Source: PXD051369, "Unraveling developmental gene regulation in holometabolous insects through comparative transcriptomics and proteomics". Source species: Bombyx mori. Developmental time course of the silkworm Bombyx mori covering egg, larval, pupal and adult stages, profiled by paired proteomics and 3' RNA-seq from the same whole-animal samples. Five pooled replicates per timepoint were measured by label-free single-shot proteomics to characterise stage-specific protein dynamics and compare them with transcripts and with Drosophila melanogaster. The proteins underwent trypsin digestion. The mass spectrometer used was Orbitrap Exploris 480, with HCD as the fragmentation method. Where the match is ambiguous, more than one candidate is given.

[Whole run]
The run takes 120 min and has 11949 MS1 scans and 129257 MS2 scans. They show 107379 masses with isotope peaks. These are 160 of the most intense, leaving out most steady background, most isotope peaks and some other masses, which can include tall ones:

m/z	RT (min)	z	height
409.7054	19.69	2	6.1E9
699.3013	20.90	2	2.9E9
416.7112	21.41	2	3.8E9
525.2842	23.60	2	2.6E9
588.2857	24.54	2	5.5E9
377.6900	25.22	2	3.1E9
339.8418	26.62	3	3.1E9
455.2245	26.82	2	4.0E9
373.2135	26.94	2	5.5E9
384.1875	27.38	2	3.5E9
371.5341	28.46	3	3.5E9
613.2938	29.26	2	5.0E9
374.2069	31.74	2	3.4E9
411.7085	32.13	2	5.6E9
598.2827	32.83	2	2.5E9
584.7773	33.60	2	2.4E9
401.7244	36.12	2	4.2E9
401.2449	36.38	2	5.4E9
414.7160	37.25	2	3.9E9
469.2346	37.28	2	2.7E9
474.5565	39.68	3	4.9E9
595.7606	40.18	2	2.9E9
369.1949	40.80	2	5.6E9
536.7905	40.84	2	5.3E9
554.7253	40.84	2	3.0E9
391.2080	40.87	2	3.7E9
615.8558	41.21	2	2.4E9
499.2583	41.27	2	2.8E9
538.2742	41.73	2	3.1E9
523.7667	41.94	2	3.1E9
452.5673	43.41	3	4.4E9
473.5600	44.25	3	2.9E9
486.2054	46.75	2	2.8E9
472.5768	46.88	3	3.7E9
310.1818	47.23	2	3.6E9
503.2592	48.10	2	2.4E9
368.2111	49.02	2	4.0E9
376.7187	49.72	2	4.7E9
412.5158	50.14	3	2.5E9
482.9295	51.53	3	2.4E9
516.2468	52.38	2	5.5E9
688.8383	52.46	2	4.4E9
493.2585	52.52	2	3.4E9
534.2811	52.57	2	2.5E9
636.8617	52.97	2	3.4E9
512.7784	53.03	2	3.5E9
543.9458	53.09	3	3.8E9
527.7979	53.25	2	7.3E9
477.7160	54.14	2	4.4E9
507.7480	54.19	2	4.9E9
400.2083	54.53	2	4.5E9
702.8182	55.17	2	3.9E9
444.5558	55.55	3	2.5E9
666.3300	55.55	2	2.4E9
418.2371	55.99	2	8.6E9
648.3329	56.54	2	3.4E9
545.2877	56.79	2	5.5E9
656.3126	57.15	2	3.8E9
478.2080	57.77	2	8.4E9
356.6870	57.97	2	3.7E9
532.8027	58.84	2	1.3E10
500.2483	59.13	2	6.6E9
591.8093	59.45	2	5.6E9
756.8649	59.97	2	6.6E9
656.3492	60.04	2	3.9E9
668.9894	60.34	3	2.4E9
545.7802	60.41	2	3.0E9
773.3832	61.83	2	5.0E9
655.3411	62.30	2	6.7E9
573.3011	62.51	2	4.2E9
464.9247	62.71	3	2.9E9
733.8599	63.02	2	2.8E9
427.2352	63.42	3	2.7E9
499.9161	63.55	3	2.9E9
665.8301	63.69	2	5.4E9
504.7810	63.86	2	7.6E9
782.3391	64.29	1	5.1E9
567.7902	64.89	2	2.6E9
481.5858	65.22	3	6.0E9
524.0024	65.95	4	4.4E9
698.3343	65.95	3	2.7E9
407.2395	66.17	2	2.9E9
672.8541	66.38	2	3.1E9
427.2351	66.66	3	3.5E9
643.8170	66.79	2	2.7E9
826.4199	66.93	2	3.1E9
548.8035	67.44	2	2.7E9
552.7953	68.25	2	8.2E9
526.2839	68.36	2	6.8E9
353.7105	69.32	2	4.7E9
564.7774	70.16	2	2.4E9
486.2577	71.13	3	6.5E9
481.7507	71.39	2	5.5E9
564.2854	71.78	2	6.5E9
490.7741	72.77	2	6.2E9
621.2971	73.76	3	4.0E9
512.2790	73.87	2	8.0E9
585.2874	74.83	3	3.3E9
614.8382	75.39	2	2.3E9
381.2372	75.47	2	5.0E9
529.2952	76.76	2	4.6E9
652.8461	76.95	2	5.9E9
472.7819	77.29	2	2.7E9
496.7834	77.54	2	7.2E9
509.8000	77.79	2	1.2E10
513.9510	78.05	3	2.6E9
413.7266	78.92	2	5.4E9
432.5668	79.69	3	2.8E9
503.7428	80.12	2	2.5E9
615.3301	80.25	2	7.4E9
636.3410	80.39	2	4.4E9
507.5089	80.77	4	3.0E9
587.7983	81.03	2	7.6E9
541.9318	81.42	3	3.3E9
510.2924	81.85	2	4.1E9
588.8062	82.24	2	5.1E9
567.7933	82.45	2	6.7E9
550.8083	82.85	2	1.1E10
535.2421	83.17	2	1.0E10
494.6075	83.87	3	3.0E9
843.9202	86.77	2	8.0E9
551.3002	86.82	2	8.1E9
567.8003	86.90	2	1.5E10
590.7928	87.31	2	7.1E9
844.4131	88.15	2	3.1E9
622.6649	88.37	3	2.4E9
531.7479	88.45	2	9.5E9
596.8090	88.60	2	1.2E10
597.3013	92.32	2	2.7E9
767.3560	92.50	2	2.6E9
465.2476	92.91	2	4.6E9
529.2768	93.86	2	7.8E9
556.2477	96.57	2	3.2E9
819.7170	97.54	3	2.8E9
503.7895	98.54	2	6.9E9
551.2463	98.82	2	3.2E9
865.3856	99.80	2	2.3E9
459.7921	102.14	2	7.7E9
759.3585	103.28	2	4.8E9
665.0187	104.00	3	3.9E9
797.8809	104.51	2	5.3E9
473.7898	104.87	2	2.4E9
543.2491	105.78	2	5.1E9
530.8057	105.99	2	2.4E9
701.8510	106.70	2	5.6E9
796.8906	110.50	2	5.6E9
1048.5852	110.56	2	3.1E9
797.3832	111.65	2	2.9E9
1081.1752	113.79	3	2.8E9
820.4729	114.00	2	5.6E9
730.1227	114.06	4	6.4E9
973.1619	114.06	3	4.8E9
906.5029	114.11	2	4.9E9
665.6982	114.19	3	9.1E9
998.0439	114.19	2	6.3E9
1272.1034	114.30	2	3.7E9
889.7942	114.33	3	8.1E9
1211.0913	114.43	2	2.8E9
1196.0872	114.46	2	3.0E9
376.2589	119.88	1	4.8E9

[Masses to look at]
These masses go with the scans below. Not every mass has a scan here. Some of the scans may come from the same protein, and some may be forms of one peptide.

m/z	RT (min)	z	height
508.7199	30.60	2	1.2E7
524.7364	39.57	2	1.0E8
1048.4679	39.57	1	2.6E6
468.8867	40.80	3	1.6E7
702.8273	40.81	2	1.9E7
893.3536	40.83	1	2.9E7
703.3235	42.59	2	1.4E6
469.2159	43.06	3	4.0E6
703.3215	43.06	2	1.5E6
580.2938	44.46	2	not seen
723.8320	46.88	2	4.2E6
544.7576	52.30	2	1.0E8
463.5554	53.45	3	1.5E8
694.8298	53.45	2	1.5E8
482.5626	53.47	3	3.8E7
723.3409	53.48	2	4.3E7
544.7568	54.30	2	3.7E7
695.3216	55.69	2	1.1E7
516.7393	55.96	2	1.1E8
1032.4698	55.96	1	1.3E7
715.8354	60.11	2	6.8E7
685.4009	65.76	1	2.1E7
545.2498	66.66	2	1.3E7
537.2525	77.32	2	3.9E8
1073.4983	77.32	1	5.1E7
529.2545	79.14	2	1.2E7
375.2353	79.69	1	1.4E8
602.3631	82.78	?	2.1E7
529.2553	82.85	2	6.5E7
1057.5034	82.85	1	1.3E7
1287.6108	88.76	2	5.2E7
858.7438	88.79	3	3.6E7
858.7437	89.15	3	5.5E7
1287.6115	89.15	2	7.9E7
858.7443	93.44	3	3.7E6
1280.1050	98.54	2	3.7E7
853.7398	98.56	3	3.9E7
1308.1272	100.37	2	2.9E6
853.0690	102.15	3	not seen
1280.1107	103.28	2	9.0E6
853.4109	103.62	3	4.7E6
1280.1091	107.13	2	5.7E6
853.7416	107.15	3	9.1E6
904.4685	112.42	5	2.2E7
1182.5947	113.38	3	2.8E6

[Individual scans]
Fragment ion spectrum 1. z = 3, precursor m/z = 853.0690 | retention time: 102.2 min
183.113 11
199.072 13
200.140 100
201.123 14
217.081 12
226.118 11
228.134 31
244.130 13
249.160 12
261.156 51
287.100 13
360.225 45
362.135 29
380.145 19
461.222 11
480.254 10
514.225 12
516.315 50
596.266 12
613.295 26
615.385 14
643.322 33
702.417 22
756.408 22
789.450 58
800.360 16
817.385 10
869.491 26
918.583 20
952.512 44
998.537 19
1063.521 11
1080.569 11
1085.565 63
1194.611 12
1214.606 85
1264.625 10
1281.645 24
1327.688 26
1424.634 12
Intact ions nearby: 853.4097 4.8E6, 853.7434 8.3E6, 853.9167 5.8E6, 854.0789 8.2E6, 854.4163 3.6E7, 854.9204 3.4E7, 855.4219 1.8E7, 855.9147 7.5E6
Annotation: no assignments
Potential peptides: no reliable match

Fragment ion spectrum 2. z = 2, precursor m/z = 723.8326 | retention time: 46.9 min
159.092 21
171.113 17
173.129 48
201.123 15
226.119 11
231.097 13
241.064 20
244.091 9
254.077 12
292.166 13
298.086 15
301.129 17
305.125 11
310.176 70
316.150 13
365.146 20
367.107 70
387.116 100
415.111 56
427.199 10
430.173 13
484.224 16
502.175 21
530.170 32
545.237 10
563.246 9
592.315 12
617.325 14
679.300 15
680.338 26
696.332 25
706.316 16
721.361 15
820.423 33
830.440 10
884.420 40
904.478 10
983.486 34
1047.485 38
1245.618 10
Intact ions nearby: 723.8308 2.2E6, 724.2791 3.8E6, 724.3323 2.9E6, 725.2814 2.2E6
Annotation:
mz,ion
244.091,a2
254.077,b2-H2O
545.237,b4-H2O
563.246,b4
592.315,y5
721.361,y6
820.423,y7-CH4SO
884.420,y7
983.486,y8-CH4SO
1047.485,y8
Potential peptides: {"(+42.01)-DNKYYEANM(+15.99)IK": "doubtful"}
From: Vitellogenin (VG, Q27309), if the peptide is right

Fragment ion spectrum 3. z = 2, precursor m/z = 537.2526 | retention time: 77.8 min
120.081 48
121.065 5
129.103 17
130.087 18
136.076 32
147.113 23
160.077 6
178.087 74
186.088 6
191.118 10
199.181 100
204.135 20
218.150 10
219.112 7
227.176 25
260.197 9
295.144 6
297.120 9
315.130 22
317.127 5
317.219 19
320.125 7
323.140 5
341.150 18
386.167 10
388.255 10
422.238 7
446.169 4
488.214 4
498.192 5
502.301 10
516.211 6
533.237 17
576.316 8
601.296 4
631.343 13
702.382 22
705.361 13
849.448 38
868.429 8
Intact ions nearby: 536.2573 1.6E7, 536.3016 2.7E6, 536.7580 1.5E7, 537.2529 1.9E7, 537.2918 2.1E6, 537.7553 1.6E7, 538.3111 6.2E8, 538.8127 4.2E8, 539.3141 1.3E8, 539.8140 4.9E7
Annotation:
mz,ion
129.103,y1-H2O
130.087,y1-NH3
136.076,Y immonium
147.113,y1
178.087,a1
260.197,y2
297.120,int EAN-H2O
315.130,int EAN
317.127,int ANM
341.150,a2
446.169,int EANM
498.192,b3
576.316,y5
705.361,y6
868.429,y7
Potential peptides: {"(+42.01)-YYEANMIK": "fairly confident"}
From: Vitellogenin (VG, Q27309)

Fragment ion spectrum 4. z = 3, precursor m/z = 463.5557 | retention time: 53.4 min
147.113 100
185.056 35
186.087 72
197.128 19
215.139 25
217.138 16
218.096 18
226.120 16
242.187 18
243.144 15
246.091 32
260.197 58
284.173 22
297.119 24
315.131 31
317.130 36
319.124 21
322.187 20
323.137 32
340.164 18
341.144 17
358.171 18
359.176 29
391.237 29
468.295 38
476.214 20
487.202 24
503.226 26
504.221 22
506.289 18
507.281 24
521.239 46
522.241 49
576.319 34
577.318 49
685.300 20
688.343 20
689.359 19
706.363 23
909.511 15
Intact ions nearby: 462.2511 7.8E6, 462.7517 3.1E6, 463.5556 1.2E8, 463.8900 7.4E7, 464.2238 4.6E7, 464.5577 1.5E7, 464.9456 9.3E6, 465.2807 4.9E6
Relative to scan 3, this peptide measures about 315.15 Da heavier. The peaks in common include scan 3's y1, y2 and y5.
Annotation:
mz,ion
147.113,y1
242.187,y2-H2O
260.197,y2
297.119,int EAN-H2O
315.131,int EAN
317.130,int ANM
340.164,b3-H2O
341.144,b3-NH3
358.171,b3
359.176,int NMI
391.237,y3
503.226,b4-H2O
521.239,b4
576.319,y5
Potential peptides: {"DNKYYEANMIK": "confident"}
From: Vitellogenin (VG, Q27309)

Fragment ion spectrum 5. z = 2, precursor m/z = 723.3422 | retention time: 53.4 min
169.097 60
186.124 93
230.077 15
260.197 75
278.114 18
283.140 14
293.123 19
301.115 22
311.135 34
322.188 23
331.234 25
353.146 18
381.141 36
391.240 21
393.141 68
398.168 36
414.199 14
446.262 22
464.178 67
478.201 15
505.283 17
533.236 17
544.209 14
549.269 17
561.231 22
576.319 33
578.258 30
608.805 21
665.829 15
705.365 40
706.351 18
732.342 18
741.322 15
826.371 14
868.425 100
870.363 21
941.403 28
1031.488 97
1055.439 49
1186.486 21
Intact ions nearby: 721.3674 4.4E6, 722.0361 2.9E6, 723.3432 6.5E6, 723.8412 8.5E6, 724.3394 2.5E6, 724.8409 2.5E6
Compared with scan 4, this peptide measures about 57.02 Da heavier. The peaks in common include that scan's y2, y3 and y5. Shifted by that mass: that scan's b4 to 578.258.
Annotation:
mz,ion
230.077,b2
260.197,y2
391.240,y3
398.168,b3-NH3
505.283,y4
561.231,b4-NH3
576.319,y5
578.258,b4
608.805,y9(2+)
665.829,y10(2+)
705.365,y6
741.322,b5
868.425,y7
870.363,b6
941.403,b7
1031.488,y8
1055.439,b8
1186.486,b9
Potential peptides: {"DNK(+57.02)YYEANMIK": "fairly confident"}
From: Vitellogenin (VG, Q27309)

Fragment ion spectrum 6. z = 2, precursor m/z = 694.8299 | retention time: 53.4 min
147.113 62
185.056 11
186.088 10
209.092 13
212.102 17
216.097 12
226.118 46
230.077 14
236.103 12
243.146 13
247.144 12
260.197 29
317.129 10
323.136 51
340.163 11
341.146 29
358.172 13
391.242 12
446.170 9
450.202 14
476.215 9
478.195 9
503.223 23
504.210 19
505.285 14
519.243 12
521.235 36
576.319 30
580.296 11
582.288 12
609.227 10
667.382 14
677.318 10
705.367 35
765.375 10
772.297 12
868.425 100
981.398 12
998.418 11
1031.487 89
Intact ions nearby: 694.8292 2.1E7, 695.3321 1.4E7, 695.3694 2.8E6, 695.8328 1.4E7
Same neutral mass as scan 4, at another charge and at about the same time. The peaks in common include that scan's b3, b4, y1, y2, y3 and y5.
Annotation:
mz,ion
147.113,y1
186.088,int AN
230.077,b2
243.146,int NK
260.197,y2
317.129,int ANM
340.163,b3-H2O
341.146,b3-NH3
358.172,b3
391.242,y3
446.170,int EANM
478.195,int YEAN
503.223,b4-H2O
504.210,b4-NH3
505.285,y4
521.235,b4
576.319,y5
580.296,y9(2+)
705.367,y6
868.425,y7
981.398,b8-NH3
998.418,b8
1031.487,y8
Potential peptides: {"DNKYYEANMIK": "confident"}
From: Vitellogenin (VG, Q27309)

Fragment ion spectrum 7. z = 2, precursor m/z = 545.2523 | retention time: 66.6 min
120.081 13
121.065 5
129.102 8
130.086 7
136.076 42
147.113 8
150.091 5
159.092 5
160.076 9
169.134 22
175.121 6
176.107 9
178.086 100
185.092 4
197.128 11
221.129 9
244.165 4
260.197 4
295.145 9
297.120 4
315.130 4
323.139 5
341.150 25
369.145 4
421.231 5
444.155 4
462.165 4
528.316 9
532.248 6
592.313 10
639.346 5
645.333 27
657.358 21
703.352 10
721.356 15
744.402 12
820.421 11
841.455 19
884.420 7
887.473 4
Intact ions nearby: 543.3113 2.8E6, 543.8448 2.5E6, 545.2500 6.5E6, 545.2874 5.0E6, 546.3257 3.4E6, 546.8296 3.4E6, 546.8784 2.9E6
Compared with scan 3, the neutral mass is about 16.00 Da heavier. The peaks in common include scan 3's y1 and y2. Moved by the same mass: scan 3's y5 to 592.313, y6 to 721.356, y7 to 884.420.
Annotation:
mz,ion
129.102,y1-H2O
130.086,y1-NH3
136.076,Y immonium
147.113,y1
178.086,a1
260.197,y2
297.120,int EAN-H2O
315.130,int EAN
341.150,a2
369.145,b2
462.165,int EANM(+15.99)
528.316,y5-CH4SO
592.313,y5
657.358,y6-CH4SO
703.352,y6-H2O
721.356,y6
820.421,y7-CH4SO
884.420,y7
Potential peptides: {"(+42.01)-YYEANM(+15.99)IK": "fairly confident"}
From: Vitellogenin (VG, Q27309)

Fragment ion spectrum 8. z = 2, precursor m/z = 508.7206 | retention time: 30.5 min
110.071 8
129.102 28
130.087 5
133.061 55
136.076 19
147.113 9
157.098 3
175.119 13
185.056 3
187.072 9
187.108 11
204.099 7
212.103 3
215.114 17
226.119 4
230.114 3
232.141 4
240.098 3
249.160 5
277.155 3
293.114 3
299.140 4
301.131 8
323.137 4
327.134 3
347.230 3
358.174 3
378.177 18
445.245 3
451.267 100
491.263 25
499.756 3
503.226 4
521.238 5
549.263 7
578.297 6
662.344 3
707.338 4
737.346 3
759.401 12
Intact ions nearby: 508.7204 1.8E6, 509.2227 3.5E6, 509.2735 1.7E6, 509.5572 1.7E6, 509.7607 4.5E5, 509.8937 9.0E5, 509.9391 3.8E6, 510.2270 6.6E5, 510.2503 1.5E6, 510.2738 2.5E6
Compared with scan 6, the neutral mass is about 372.22 Da lighter. The peaks in common include scan 6's b3 and b4. Shifted by that mass: scan 6's y5 to 204.099 (y2 here).
Annotation:
mz,ion
133.061,y1
136.076,Y immonium
187.072,y2-NH3
204.099,y2
358.174,b3
503.226,b4-H2O
521.238,b4
Potential peptides: {"DNKYYEAN": "confident"}
From: Vitellogenin (VG, Q27309)

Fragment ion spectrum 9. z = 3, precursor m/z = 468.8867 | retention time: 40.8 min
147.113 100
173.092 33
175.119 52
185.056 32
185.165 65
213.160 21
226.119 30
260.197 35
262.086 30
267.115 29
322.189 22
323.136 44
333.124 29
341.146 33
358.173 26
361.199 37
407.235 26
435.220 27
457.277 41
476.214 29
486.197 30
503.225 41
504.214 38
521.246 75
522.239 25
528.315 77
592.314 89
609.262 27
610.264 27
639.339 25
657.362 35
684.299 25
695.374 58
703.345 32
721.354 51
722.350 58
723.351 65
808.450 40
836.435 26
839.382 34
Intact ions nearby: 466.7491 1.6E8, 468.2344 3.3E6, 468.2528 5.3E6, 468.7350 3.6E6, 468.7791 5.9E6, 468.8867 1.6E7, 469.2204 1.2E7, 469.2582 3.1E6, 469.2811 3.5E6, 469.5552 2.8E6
Compared with scan 4, this peptide measures about 15.99 Da heavier. Shared peaks include that scan's b3, y1 and y2. Shifted by that mass: scan 4's y3 to 407.235, y5 to 592.314.
Annotation:
mz,ion
147.113,y1
260.197,y2
333.124,int ANM(+15.99)
341.146,b3-NH3
358.173,b3
407.235,y3
457.277,y4-CH4SO
503.225,b4-H2O
504.214,b4-NH3
528.315,y5-CH4SO
592.314,y5
657.362,y6-CH4SO
684.299,b5
703.345,y6-H2O
721.354,y6
Potential peptides: {"DNKYYEANM(+15.99)IK": "confident"}
From: Vitellogenin (VG, Q27309)

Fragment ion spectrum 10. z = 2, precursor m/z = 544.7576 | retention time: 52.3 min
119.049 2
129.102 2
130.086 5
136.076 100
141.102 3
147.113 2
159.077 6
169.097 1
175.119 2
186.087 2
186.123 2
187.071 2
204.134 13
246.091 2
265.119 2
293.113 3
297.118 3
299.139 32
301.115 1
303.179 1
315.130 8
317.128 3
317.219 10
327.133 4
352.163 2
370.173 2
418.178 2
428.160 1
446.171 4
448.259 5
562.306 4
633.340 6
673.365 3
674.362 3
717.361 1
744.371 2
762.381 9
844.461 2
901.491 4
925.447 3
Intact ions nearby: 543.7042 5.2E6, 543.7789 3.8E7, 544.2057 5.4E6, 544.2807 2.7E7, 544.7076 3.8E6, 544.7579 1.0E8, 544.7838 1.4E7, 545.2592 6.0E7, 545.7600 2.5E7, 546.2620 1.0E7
Annotation:
mz,ion
136.076,Y immonium
186.087,int AN
186.123,y1-H2O
204.134,y1
246.091,int NM
265.119,int YE-CO
293.113,int YE
297.118,int EAN-H2O
299.139,a2
315.130,int EAN
317.128,int ANM
317.219,y2
327.133,b2
446.171,int EANM
448.259,y3
562.306,y4
633.340,y5
744.371,y6-H2O
762.381,y6
925.447,y7
Potential peptides: {"YYEANMIK(+57.02)": "leaning"}
From: Vitellogenin (VG, Q27309), if the peptide is right

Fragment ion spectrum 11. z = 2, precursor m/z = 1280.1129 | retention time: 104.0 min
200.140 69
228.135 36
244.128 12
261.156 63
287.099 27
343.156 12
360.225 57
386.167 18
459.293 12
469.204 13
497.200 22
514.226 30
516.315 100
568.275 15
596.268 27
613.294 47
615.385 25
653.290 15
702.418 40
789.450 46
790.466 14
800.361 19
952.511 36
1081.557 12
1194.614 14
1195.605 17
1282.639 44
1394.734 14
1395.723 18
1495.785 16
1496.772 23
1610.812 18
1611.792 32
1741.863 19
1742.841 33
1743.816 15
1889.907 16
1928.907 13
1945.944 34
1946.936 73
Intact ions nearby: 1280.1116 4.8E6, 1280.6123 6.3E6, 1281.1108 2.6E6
Annotation:
mz,ion
200.140,a2
228.135,b2
244.128,y2-NH3
261.156,y2
287.099,int DGN
343.156,b3
360.225,y3
386.167,int DGNV
459.293,y4
497.200,b5-NH3
514.226,b5
516.315,y5
596.268,b6-NH3
613.294,b6
615.385,y6
653.290,b7-NH3
702.418,y7
789.450,y8
800.361,b8-NH3
952.511,y9
1081.557,y10
1195.605,y11
1282.639,y12
1395.723,y13
1496.772,y14
1611.792,y15
1742.841,y16
1889.907,y17
1928.907,y18-H2O
1946.936,y18
Potential peptides: {"NIDGNVGFMDTLSNQ(+0.98)YSSVGVVNK": "fairly confident", "NIDGNVGFMDTLSN(+0.98)QYSSVGVVNK": "doubtful"}
The peaks do not settle the modification site.
From: Vitellogenin (VG, Q27309)

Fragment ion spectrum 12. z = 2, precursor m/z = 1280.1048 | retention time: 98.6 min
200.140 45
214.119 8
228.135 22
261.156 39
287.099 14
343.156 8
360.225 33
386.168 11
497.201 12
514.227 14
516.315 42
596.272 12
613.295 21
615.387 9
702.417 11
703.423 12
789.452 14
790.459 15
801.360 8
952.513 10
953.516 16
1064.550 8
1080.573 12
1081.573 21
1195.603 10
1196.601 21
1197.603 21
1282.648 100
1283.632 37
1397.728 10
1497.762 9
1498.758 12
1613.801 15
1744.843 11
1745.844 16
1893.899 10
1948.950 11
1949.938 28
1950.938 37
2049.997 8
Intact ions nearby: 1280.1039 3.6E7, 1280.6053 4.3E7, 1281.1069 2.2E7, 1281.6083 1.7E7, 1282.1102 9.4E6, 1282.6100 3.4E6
Same precursor as scan 11, but 5 min earlier. A modification may sit on another residue here, which would move the fragments between the two sites. Recurring here: that scan's y2, y3, y5, y6, y7, y8, y9 and y11.
Annotation:
mz,ion
200.140,a2
214.119,int NV
228.135,b2
261.156,y2
287.099,int DGN
360.225,y3
386.168,int DGNV
497.201,b5-NH3
514.227,b5
516.315,y5
596.272,b6-NH3
613.295,b6
615.387,y6
702.417,y7
789.452,y8
952.513,y9
1080.573,y10
1195.603,y11
Potential peptides: {"NIDGNVGFMDTLSN(+0.98)QYSSVGVVNK": "fairly confident"}
From: Vitellogenin (VG, Q27309)

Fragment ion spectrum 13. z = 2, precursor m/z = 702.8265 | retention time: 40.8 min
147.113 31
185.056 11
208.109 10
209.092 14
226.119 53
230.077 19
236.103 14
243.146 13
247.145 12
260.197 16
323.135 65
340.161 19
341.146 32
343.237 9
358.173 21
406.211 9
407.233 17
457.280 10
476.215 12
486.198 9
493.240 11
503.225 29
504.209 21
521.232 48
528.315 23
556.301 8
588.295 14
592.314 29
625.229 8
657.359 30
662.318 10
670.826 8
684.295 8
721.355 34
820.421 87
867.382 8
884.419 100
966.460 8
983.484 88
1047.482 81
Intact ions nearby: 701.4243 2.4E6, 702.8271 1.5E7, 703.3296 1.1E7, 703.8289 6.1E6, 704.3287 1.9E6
Same neutral mass as scan 9, in a different charge state and at about the same time. Recurring here: that scan's b3, b5, y1, y2, y3, y5 and y6.
Annotation:
mz,ion
147.113,y1
230.077,b2
243.146,int NK
260.197,y2
340.161,b3-H2O
341.146,b3-NH3
343.237,y3-CH4SO
358.173,b3
406.211,int NKY
407.233,y3
457.280,y4-CH4SO
493.240,a4
503.225,b4-H2O
504.209,b4-NH3
521.232,b4
528.315,y5-CH4SO
588.295,y9(2+)
592.314,y5
657.359,y6-CH4SO
670.826,precursor-CH4SO(2+)
684.295,b5
721.355,y6
820.421,y7-CH4SO
884.419,y7
983.484,y8-CH4SO
1047.482,y8
Potential peptides: {"DNKYYEANM(+15.99)IK": "confident"}
From: Vitellogenin (VG, Q27309)

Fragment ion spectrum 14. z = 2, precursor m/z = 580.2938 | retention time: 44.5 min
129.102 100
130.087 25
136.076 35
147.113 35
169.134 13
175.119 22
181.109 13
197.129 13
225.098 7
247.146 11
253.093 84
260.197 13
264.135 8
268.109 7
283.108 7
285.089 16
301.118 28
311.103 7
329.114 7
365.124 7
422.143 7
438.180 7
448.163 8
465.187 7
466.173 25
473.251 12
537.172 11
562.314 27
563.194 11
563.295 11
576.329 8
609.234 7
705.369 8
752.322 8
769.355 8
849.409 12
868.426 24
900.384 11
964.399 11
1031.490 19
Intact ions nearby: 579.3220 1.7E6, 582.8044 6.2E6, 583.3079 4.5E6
Compared with scan 6, the neutral mass is about 229.07 Da lighter. The peaks in common include scan 6's y1, y2, y6, y7 and y8. Moved by the same mass: that scan's b8 to 769.355 (b6 here).
Annotation:
mz,ion
129.102,y1-H2O
130.087,y1-NH3
136.076,Y immonium
147.113,y1
260.197,y2
705.369,y6
752.322,b6-NH3
769.355,b6
868.426,y7
1031.490,y8
Potential peptides: {"KYYEANMIK": "confident"}
From: Vitellogenin (VG, Q27309)

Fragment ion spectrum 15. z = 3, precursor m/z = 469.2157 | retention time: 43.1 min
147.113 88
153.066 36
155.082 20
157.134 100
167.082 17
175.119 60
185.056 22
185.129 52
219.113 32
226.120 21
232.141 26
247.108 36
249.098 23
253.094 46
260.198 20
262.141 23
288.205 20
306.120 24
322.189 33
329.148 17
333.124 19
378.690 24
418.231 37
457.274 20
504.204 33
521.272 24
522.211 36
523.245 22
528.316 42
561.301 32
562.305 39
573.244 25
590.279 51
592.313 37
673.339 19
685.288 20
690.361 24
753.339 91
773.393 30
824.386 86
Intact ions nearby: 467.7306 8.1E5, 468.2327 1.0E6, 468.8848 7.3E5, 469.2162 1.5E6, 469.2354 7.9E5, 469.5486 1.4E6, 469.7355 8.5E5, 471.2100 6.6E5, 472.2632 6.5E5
Against scan 13, this peptide measures about 0.99 Da heavier. Shared peaks include that scan's y1, y2 and y5. Moved by the same mass: that scan's b4 to 522.211, b5 to 685.288.
Annotation:
mz,ion
147.113,y1
260.198,y2
457.274,y4-CH4SO
504.204,b4-H2O
521.272,y4
522.211,b4
528.316,y5-CH4SO
592.313,y5
685.288,b5
Potential peptides: {"DN(+0.98)KYYEANM(+15.99)IK": "fairly confident"}
From: Vitellogenin (VG, Q27309)

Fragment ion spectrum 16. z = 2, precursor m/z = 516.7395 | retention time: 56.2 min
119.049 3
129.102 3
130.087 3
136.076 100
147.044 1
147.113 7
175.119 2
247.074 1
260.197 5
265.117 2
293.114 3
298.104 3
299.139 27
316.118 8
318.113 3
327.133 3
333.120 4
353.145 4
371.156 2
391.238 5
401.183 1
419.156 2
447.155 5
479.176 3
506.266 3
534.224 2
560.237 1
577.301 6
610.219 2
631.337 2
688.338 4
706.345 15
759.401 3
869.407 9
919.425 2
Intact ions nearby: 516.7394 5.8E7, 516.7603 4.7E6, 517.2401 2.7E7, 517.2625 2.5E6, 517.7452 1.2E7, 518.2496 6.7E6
Compared with scan 6, the neutral mass is about 356.18 Da lighter. Shared peaks include scan 6's y1, y2 and y3.
Annotation:
mz,ion
129.102,y1-H2O
130.087,y1-NH3
136.076,Y immonium
147.113,y1
247.074,int N(+0.98)M
260.197,y2
265.117,int YE-CO
293.114,int YE
299.139,a2
318.113,int AN(+0.98)M
327.133,b2
391.238,y3
447.155,int EAN(+0.98)M
479.176,int YEAN(+0.98)
506.266,y4
577.301,y5
688.338,y6-H2O
706.345,y6
869.407,y7
Potential peptides: {"YYEAN(+0.98)MIK": "confident"}
From: Vitellogenin (VG, Q27309)

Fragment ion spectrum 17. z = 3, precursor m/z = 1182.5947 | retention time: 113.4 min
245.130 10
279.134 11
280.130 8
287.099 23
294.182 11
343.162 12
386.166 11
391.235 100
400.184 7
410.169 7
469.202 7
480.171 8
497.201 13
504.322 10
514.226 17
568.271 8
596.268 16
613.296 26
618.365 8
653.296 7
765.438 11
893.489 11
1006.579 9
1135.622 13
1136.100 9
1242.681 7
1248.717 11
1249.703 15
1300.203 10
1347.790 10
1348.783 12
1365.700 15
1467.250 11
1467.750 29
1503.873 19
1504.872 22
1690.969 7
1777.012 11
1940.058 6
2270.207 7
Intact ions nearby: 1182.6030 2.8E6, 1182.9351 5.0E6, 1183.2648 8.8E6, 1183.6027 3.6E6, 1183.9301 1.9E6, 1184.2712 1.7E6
Compared with scan 11, this peptide measures about 986.55 Da heavier. Recurring here: that scan's b3, b5 and b6.
Annotation:
mz,ion
245.130,int PF
287.099,int DGN
294.182,y2
343.162,b3
386.166,int DGNV
391.235,y3
400.184,b4
497.201,b5-NH3
504.322,y4
514.226,b5
596.268,b6-NH3
613.296,b6
618.365,y5
653.296,b7-NH3
765.438,y6
893.489,y7
1006.579,y8
1248.717,y10
1347.790,y11
1348.783,y11 isotope
1467.250,y26(2+)
1467.750,y26(2+) isotope
1503.873,y13
1504.872,y13 isotope
1777.012,y16
1940.058,y17
Potential peptides: {"NIDGNVGFMDTLSNQYSSVGVVNKLQFNIPFK": "confident"}
From: Vitellogenin (VG, Q27309)

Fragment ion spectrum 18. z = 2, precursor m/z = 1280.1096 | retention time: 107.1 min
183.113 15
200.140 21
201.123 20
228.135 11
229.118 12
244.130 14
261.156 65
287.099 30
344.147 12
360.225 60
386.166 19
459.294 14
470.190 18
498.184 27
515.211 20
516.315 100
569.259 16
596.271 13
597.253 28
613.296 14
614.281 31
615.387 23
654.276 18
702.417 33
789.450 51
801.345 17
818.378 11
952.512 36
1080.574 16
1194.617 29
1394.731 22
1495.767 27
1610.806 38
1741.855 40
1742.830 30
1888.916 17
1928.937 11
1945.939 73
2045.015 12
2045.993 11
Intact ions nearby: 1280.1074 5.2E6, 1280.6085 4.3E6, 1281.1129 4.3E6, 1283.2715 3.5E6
The same precursor as scan 11, but 3 min later. A modification may sit on another residue here, which would move the fragments between the two sites. Recurring here: scan 11's y2, y3, y4, y5, y6, y7, y8 and y9.
Annotation:
mz,ion
201.123,a2
229.118,b2
244.130,y2-NH3
261.156,y2
287.099,int DGN
344.147,b3
360.225,y3
386.166,int DGNV
459.294,y4
498.184,b5-NH3
515.211,b5
516.315,y5
596.271,b6-H2O
597.253,b6-NH3
614.281,b6
615.387,y6
654.276,b7-NH3
702.417,y7
789.450,y8
801.345,b8-NH3
818.378,b8
952.512,y9
1080.574,y10
1194.617,y11
1394.731,y13
1495.767,y14
1610.806,y15
1741.855,y16
1888.916,y17
1945.939,y18
2045.015,y19
Potential peptides: {"N(+0.98)IDGNVGFMDTLSNQYSSVGVVNK": "fairly confident"}
From: Vitellogenin (VG, Q27309)

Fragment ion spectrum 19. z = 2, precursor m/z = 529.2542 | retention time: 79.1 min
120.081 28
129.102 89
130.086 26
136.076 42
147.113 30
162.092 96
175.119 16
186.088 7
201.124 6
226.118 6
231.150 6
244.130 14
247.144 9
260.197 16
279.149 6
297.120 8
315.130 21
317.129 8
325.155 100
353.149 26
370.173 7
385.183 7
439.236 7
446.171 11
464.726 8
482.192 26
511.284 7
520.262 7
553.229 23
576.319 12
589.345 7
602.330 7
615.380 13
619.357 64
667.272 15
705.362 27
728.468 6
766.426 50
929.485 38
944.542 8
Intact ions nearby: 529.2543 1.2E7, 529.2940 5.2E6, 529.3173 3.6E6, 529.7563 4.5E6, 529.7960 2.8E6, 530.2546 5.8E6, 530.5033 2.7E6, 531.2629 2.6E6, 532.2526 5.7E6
Relative to scan 3, this peptide measures about 16.00 Da lighter. The peaks in common include scan 3's y1, y2, y5 and y6. Shifted by that mass: scan 3's b3 to 482.192.
Annotation:
mz,ion
129.102,y1-H2O
130.086,y1-NH3
136.076,Y immonium
147.113,y1
162.092,a1
186.088,int AN
260.197,y2
297.120,int EAN-H2O
315.130,int EAN
317.129,int ANM
325.155,a2
353.149,b2
446.171,int EANM
482.192,b3
553.229,b4
576.319,y5
667.272,b5
705.362,y6
Potential peptides: {"(+26.02)-YYEANMIK": "fairly confident"}
From: Vitellogenin (VG, Q27309)

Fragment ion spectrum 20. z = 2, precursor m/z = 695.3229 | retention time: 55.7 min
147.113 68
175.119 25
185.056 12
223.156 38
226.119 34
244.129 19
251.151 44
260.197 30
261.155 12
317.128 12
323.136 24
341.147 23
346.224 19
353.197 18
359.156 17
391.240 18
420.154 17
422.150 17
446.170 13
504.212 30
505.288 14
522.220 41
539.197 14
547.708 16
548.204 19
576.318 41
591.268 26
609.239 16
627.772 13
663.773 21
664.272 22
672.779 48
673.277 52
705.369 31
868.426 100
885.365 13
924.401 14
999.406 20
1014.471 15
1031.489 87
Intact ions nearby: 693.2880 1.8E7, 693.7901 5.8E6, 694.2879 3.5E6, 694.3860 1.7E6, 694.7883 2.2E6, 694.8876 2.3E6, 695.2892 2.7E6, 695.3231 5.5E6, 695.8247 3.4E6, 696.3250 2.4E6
Relative to scan 4, the neutral mass is about 0.99 Da heavier. The peaks in common include that scan's y1, y2, y3 and y5. Shifted by that mass: scan 4's b3 to 359.156, b4 to 522.220.
Annotation:
mz,ion
147.113,y1
244.129,int N(+0.98)K
260.197,y2
317.128,int ANM
341.147,b3-H2O
359.156,b3
391.240,y3
446.170,int EANM
504.212,b4-H2O
522.220,b4
576.318,y5
868.426,y7
885.365,b7
999.406,b8
1014.471,y8-NH3
1031.489,y8
Potential peptides: {"DN(+0.98)KYYEANMIK": "confident"}
From: Vitellogenin (VG, Q27309)

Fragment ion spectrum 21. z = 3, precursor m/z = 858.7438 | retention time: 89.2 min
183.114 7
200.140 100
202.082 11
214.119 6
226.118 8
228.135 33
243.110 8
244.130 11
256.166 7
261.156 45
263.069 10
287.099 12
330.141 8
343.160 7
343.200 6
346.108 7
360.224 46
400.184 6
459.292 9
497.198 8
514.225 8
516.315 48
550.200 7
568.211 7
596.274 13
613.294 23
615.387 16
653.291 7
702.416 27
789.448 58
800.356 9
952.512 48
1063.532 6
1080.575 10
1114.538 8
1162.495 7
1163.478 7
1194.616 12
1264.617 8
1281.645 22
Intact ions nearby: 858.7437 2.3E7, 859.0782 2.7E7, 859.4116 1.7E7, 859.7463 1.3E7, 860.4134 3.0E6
Against scan 11, the neutral mass is about 15.00 Da heavier. Recurring here: scan 11's y2, y3, y4, y5, y6, y7, y8 and y9.
Annotation:
mz,ion
200.140,a2
202.082,int SN
214.119,int NV
228.135,b2
243.110,int NQ
244.130,y2-NH3
256.166,int VGV
261.156,y2
263.069,int M(+15.99)D
287.099,int DGN
330.141,int SNQ
343.160,b3
343.200,y3-NH3
360.224,y3
400.184,b4
459.292,y4
497.198,b5-NH3
514.225,b5
516.315,y5
596.274,b6-NH3
613.294,b6
615.387,y6
653.291,b7-NH3
702.416,y7
789.448,y8
800.356,b8-NH3
952.512,y9
1080.575,y10
1162.495,b11-H2O
1163.478,b11-NH3
1194.616,y11
1264.617,y12-NH3
1281.645,y12
Potential peptides: {"NIDGNVGFM(+15.99)DTLSNQYSSVGVVNK": "confident"}
From: Vitellogenin (VG, Q27309)

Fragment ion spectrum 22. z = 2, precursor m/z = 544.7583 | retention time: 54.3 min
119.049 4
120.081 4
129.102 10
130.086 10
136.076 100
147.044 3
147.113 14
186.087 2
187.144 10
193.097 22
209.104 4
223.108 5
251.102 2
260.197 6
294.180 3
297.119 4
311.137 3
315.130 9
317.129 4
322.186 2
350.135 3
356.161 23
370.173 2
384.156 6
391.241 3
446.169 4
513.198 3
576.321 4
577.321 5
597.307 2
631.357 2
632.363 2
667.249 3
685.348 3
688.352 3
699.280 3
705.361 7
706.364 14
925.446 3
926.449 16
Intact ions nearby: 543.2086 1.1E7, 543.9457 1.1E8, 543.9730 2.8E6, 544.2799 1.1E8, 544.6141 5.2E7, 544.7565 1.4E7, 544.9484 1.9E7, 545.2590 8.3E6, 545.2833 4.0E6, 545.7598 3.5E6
Annotation:
mz,ion
129.102,y1-H2O
130.086,y1-NH3
136.076,Y immonium
147.113,y1
186.087,int AN
193.097,a1
260.197,y2
297.119,int EAN-H2O
315.130,int EAN
317.129,int ANM
356.161,a2
384.156,b2
391.241,y3
446.169,int EANM
513.198,b3
576.321,y5
705.361,y6
Potential peptides: {"(+57.02)-YYEANMIK": "tentative"}
From: Vitellogenin (VG, Q27309), if the peptide is right

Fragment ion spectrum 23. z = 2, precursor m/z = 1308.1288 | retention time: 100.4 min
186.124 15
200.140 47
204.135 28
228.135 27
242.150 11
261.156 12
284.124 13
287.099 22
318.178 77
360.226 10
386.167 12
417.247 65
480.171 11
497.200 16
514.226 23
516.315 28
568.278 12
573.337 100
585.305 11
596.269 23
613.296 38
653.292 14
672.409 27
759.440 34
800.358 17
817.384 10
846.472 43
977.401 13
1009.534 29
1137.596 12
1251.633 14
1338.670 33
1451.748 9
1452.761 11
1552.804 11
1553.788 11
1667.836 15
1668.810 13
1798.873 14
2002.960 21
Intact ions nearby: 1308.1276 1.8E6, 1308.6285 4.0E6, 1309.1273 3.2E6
Annotation: no assignments
Potential peptides: unassigned

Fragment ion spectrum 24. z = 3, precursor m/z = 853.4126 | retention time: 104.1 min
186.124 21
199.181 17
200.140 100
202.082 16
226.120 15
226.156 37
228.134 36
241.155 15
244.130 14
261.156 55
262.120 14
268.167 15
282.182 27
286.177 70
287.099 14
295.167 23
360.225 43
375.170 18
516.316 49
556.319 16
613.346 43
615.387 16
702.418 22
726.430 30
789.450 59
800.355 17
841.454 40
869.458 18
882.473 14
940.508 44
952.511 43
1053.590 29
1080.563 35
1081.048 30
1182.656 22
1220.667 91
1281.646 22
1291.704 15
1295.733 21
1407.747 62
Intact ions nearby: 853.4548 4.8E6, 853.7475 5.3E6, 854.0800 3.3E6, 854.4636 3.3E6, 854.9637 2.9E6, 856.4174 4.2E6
Compared with scan 12, the neutral mass is about 0.98 Da lighter. Recurring here: that scan's y2, y3, y5, y6, y7, y8, y9 and y10.
Annotation:
mz,ion
200.140,a2
228.134,b2
244.130,y2-NH3
261.156,y2
287.099,int DGN
360.225,y3
516.316,y5
615.387,y6
702.418,y7
789.450,y8
800.355,b8-NH3
952.511,y9
1080.563,y10
1281.646,y12
Potential peptides: {"NIDGNVGFMDTLSNQYSSVGVVNK": "fairly confident"}
From: Vitellogenin (VG, Q27309)

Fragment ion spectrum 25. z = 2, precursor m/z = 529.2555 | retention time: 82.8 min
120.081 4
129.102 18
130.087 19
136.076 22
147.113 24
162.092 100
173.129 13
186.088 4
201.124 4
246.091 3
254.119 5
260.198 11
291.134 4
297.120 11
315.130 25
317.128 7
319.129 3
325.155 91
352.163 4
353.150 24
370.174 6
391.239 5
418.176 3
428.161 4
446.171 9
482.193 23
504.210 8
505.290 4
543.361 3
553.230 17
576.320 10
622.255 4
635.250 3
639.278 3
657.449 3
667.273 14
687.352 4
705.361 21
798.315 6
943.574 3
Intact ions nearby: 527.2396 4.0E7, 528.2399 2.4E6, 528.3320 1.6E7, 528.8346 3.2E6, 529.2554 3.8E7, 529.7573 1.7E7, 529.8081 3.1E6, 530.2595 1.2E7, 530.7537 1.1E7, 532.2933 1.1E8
The same precursor as scan 19, but 4 min later. The peaks in common include scan 19's b2, b3, b4, b5, y1, y2, y5 and y6.
Annotation:
mz,ion
129.102,y1-H2O
130.087,y1-NH3
136.076,Y immonium
147.113,y1
162.092,a1
186.088,int AN
246.091,int NM
260.198,y2
297.120,int EAN-H2O
315.130,int EAN
317.128,int ANM
325.155,a2
353.150,b2
391.239,y3
446.171,int EANM
482.193,b3
553.230,b4
576.320,y5
639.278,a5
667.273,b5
687.352,y6-H2O
705.361,y6
798.315,b6
Potential peptides: {"(+26.02)-YYEANMIK": "fairly confident"}
From: Vitellogenin (VG, Q27309)

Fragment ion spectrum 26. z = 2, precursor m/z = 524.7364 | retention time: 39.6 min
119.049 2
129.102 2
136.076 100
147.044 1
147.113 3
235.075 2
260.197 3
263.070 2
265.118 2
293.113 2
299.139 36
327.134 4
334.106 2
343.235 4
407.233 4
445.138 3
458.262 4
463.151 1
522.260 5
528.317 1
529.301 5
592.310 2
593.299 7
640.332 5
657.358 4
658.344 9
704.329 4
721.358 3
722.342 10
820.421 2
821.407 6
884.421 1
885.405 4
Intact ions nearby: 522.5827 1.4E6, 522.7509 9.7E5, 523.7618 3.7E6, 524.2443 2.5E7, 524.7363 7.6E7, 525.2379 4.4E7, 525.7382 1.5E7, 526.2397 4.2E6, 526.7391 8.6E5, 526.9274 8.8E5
Relative to scan 16, the neutral mass is about 15.99 Da heavier. Shared peaks include that scan's b2, y1 and y2. Shifted by that mass: scan 16's y3 to 407.233, y4 to 522.260, y5 to 593.299, y6 to 722.342, y7 to 885.405.
Annotation:
mz,ion
129.102,y1-H2O
136.076,Y immonium
147.113,y1
235.075,int N(+0.98)M(+15.99)-CO
260.197,y2
263.070,int N(+0.98)M(+15.99)
265.118,int YE-CO
293.113,int YE
299.139,a2
327.134,b2
334.106,int AN(+0.98)M(+15.99)
343.235,y3-CH4SO
407.233,y3
458.262,y4-CH4SO
463.151,int EAN(+0.98)M(+15.99)
522.260,y4
529.301,y5-CH4SO
593.299,y5
658.344,y6-CH4SO
704.329,y6-H2O
722.342,y6
821.407,y7-CH4SO
885.405,y7
Potential peptides: {"YYEAN(+0.98)M(+15.99)IK": "confident"}
From: Vitellogenin (VG, Q27309)

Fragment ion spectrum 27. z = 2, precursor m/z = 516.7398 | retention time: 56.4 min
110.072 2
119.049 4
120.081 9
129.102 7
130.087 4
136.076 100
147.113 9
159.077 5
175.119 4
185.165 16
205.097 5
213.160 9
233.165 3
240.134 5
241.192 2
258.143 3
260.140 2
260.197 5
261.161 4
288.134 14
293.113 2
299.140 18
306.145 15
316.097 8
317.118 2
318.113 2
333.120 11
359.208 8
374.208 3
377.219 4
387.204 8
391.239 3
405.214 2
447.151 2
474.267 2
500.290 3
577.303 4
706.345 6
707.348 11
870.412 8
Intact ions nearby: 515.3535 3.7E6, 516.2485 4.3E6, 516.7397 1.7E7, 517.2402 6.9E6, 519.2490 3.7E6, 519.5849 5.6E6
Same precursor as scan 16 and at about the same time. The peaks in common include that scan's y1, y2, y3, y5 and y6.
Annotation:
mz,ion
129.102,y1-H2O
130.087,y1-NH3
136.076,Y immonium
147.113,y1
260.197,y2
293.113,int YE
299.140,a2
318.113,int AN(+0.98)M
374.208,y3-NH3
391.239,y3
577.303,y5
706.345,y6
Potential peptides: {"YYEAN(+0.98)MIK": "fairly confident"}
From: Vitellogenin (VG, Q27309)

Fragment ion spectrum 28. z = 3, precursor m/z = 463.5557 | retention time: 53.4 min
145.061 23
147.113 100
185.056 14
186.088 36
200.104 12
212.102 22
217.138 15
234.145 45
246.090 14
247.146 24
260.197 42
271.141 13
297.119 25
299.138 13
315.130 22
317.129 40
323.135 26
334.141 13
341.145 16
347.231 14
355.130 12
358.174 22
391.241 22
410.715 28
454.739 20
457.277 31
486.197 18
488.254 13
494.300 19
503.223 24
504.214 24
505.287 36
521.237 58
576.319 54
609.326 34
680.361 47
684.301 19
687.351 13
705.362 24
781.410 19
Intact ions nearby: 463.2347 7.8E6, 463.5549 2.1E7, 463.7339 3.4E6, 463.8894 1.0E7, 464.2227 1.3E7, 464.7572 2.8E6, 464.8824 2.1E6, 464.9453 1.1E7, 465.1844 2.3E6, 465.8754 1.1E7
Same precursor as scan 4 and at about the same time. Shared peaks include that scan's b3, b4, y1, y2, y3 and y5.
Annotation:
mz,ion
147.113,y1
186.088,int AN
246.090,int NM
260.197,y2
297.119,int EAN-H2O
315.130,int EAN
317.129,int ANM
334.141,b5-NH3(2+)
341.145,b3-NH3
358.174,b3
391.241,y3
488.254,y4-NH3
503.223,b4-H2O
504.214,b4-NH3
505.287,y4
521.237,b4
576.319,y5
684.301,b5
687.351,y6-H2O
705.362,y6
Potential peptides: {"DNKYYEANMIK": "confident"}
From: Vitellogenin (VG, Q27309)
Likely interfering peptide: SGTADFLSK [z=2] - b2 145.061, y2 234.145, y3 347.231, y4 494.300, y5 609.326, y6 680.361, y7 781.410

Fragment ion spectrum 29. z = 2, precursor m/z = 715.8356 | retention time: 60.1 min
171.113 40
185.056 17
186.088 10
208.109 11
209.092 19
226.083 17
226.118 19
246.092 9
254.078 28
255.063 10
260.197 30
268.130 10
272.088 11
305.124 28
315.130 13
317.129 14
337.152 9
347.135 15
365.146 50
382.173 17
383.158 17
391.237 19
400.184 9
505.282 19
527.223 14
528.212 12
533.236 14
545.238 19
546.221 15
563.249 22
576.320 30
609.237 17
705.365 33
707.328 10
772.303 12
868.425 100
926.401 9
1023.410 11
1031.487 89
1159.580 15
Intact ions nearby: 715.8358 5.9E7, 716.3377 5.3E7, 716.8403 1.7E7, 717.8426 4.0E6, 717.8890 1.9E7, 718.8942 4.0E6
Against scan 5, the neutral mass is about 15.01 Da lighter. Shared peaks include scan 5's y2, y3, y4, y5, y6, y7 and y8. Moved by the same mass: scan 5's b4 to 563.249, b7 to 926.401.
Annotation:
mz,ion
186.088,int AN
246.092,int NM
254.078,b2-H2O
255.063,b2-NH3
260.197,y2
272.088,b2
315.130,int EAN
317.129,int ANM
382.173,b3-H2O
383.158,b3-NH3
391.237,y3
400.184,b3
505.282,y4
545.238,b4-H2O
546.221,b4-NH3
563.249,b4
576.320,y5
705.365,y6
707.328,precursor-NH3(2+)
868.425,y7
926.401,b7
1023.410,b8-NH3
1031.487,y8
1159.580,y9
Potential peptides: {"(+42.01)-DNKYYEANMIK": "leaning"}
From: Vitellogenin (VG, Q27309), if the peptide is right

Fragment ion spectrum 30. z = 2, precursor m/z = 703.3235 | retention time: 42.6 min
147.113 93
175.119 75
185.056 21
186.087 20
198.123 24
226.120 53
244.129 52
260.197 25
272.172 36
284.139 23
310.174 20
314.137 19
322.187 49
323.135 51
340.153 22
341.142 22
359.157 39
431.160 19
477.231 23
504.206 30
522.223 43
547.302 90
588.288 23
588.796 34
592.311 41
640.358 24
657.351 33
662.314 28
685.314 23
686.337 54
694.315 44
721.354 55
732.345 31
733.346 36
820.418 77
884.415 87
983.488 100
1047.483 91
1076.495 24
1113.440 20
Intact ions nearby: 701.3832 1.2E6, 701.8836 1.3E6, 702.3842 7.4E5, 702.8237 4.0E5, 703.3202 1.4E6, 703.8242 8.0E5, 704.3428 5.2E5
Same neutral mass as scan 15, in a different charge state. The peaks in common include that scan's b4, y1, y2 and y5.
Annotation:
mz,ion
147.113,y1
260.197,y2
341.142,b3-H2O
359.157,b3
504.206,b4-H2O
522.223,b4
588.288,y9(2+)
592.311,y5
657.351,y6-CH4SO
694.315,precursor-H2O(2+)
721.354,y6
820.418,y7-CH4SO
884.415,y7
983.488,y8-CH4SO
1047.483,y8
Potential peptides: {"DN(+0.98)KYYEANM(+15.99)IK": "fairly confident"}
From: Vitellogenin (VG, Q27309)

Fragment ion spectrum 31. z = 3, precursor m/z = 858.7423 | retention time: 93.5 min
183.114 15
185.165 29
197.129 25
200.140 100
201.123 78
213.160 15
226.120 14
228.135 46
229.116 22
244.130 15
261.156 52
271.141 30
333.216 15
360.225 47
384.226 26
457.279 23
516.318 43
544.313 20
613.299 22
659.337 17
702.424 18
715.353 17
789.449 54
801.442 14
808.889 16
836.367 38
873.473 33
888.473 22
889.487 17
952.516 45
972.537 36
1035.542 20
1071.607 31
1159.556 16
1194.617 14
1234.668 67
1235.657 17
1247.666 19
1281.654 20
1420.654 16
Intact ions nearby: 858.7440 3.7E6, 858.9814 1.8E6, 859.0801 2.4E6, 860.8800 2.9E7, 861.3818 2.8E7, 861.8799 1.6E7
Same precursor as scan 21, but 4 min later. The peaks in common include that scan's y2, y3, y5, y7, y8, y9, y11 and y12.
Annotation:
mz,ion
183.114,int LS-H2O
200.140,a2
201.123,int LS
228.135,b2
244.130,y2-NH3
261.156,y2
271.141,int GNV
360.225,y3
516.318,y5
613.299,b6
702.424,y7
789.449,y8
952.516,y9
1194.617,y11
1281.654,y12
Potential peptides: {"NIDGNVGFM(+15.99)DTLSNQYSSVGVVNK": "fairly confident"}
From: Vitellogenin (VG, Q27309)
Likely interfering peptide: LVNGVYVVTLDSPNVK [z=2] - b2 213.160, b4 384.226, y4 457.279, y5 544.313, y6 659.337, y8 873.473, y9 972.537, y10 1071.607, y11 1234.668

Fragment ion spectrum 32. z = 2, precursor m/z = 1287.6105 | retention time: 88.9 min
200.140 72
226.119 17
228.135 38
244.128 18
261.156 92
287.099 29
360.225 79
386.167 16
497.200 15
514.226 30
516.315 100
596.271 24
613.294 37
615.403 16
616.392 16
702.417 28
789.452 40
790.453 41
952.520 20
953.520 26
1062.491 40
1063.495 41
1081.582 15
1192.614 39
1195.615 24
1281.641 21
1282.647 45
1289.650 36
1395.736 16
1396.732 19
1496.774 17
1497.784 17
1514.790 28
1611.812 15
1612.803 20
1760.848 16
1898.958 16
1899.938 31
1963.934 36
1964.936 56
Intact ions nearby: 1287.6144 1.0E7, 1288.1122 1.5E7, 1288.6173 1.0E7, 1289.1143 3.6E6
The same neutral mass as scan 31, in a different charge state, but 5 min earlier. Recurring here: scan 31's b6, y2, y3, y5, y7, y8, y9 and y12.
Annotation:
mz,ion
200.140,a2
228.135,b2
244.128,y2-NH3
261.156,y2
287.099,int DGN
360.225,y3
386.167,int DGNV
497.200,b5-NH3
514.226,b5
516.315,y5
596.271,b6-NH3
613.294,b6
702.417,y7
789.452,y8
790.453,y8 isotope
952.520,y9
1281.641,y12
Potential peptides: {"NIDGNVGFM(+15.99)DTLSNQYSSVGVVNK": "fairly confident"}
From: Vitellogenin (VG, Q27309)

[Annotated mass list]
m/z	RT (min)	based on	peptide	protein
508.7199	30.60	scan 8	DNKYYEAN	VG
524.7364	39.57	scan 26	YYEAN(+0.98)M(+15.99)IK	VG
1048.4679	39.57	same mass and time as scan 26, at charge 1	YYEAN(+0.98)M(+15.99)IK	VG
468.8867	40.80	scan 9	DNKYYEANM(+15.99)IK	VG
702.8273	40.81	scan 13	DNKYYEANM(+15.99)IK	VG
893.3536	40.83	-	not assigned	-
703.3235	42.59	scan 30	DN(+0.98)KYYEANM(+15.99)IK	VG
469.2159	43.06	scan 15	DN(+0.98)KYYEANM(+15.99)IK	VG
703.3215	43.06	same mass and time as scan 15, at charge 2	DN(+0.98)KYYEANM(+15.99)IK	VG
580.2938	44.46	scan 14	KYYEANMIK	VG
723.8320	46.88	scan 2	(+42.01)-DNKYYEANM(+15.99)IK (only a guess)	VG, if the peptide is right
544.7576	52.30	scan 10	YYEANMIK(+57.02) (uncertain)	VG, if the peptide is right
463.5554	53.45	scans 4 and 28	DNKYYEANMIK	VG
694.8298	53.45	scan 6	DNKYYEANMIK	VG
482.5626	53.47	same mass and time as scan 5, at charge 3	DNK(+57.02)YYEANMIK	VG
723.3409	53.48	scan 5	DNK(+57.02)YYEANMIK	VG
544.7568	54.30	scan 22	(+57.02)-YYEANMIK (only a guess)	VG, if the peptide is right
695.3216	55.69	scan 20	DN(+0.98)KYYEANMIK	VG
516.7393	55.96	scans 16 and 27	YYEAN(+0.98)MIK	VG
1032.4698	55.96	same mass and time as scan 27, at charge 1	YYEAN(+0.98)MIK	VG
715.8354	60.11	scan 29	(+42.01)-DNKYYEANMIK (uncertain)	VG, if the peptide is right
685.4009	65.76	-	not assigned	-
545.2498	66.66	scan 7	(+42.01)-YYEANM(+15.99)IK	VG
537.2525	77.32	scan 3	(+42.01)-YYEANMIK	VG
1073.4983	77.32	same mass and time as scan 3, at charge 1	(+42.01)-YYEANMIK	VG
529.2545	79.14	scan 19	(+26.02)-YYEANMIK	VG
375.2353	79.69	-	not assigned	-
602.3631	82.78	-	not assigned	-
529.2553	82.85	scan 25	(+26.02)-YYEANMIK	VG
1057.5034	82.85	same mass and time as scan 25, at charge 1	(+26.02)-YYEANMIK	VG
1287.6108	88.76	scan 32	NIDGNVGFM(+15.99)DTLSNQYSSVGVVNK	VG
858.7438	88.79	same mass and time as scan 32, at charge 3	NIDGNVGFM(+15.99)DTLSNQYSSVGVVNK	VG
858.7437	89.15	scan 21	NIDGNVGFM(+15.99)DTLSNQYSSVGVVNK	VG
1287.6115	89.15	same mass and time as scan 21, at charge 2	NIDGNVGFM(+15.99)DTLSNQYSSVGVVNK	VG
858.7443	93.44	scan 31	NIDGNVGFM(+15.99)DTLSNQYSSVGVVNK	VG
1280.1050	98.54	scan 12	NIDGNVGFMDTLSN(+0.98)QYSSVGVVNK	VG
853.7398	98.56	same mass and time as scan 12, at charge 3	NIDGNVGFMDTLSN(+0.98)QYSSVGVVNK	VG
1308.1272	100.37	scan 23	not assigned	-
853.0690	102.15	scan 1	not assigned	-
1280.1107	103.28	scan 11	NIDGNVGFMDTLSNQ(+0.98)YSSVGVVNK (site uncertain)	VG
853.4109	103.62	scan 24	NIDGNVGFMDTLSNQYSSVGVVNK	VG
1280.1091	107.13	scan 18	N(+0.98)IDGNVGFMDTLSNQYSSVGVVNK	VG
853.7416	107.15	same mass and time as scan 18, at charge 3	N(+0.98)IDGNVGFMDTLSNQYSSVGVVNK	VG
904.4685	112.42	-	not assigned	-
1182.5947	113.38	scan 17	NIDGNVGFMDTLSNQYSSVGVVNKLQFNIPFK	VG

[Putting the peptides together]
- Scans 3, 4, 5, 6, 7, 8, 9, 11, 12, 13, 14, 15, 16, 17, 18, 19, 20, 21, 24, 25, 26, 27, 28, 30, 31 and 32: 6 peptides of Vitellogenin (VG, Q27309). These scans cover residues 969-979 and 988-1019 of its 1782 residues. Scans 2, 10, 22 and 29 may belong here too.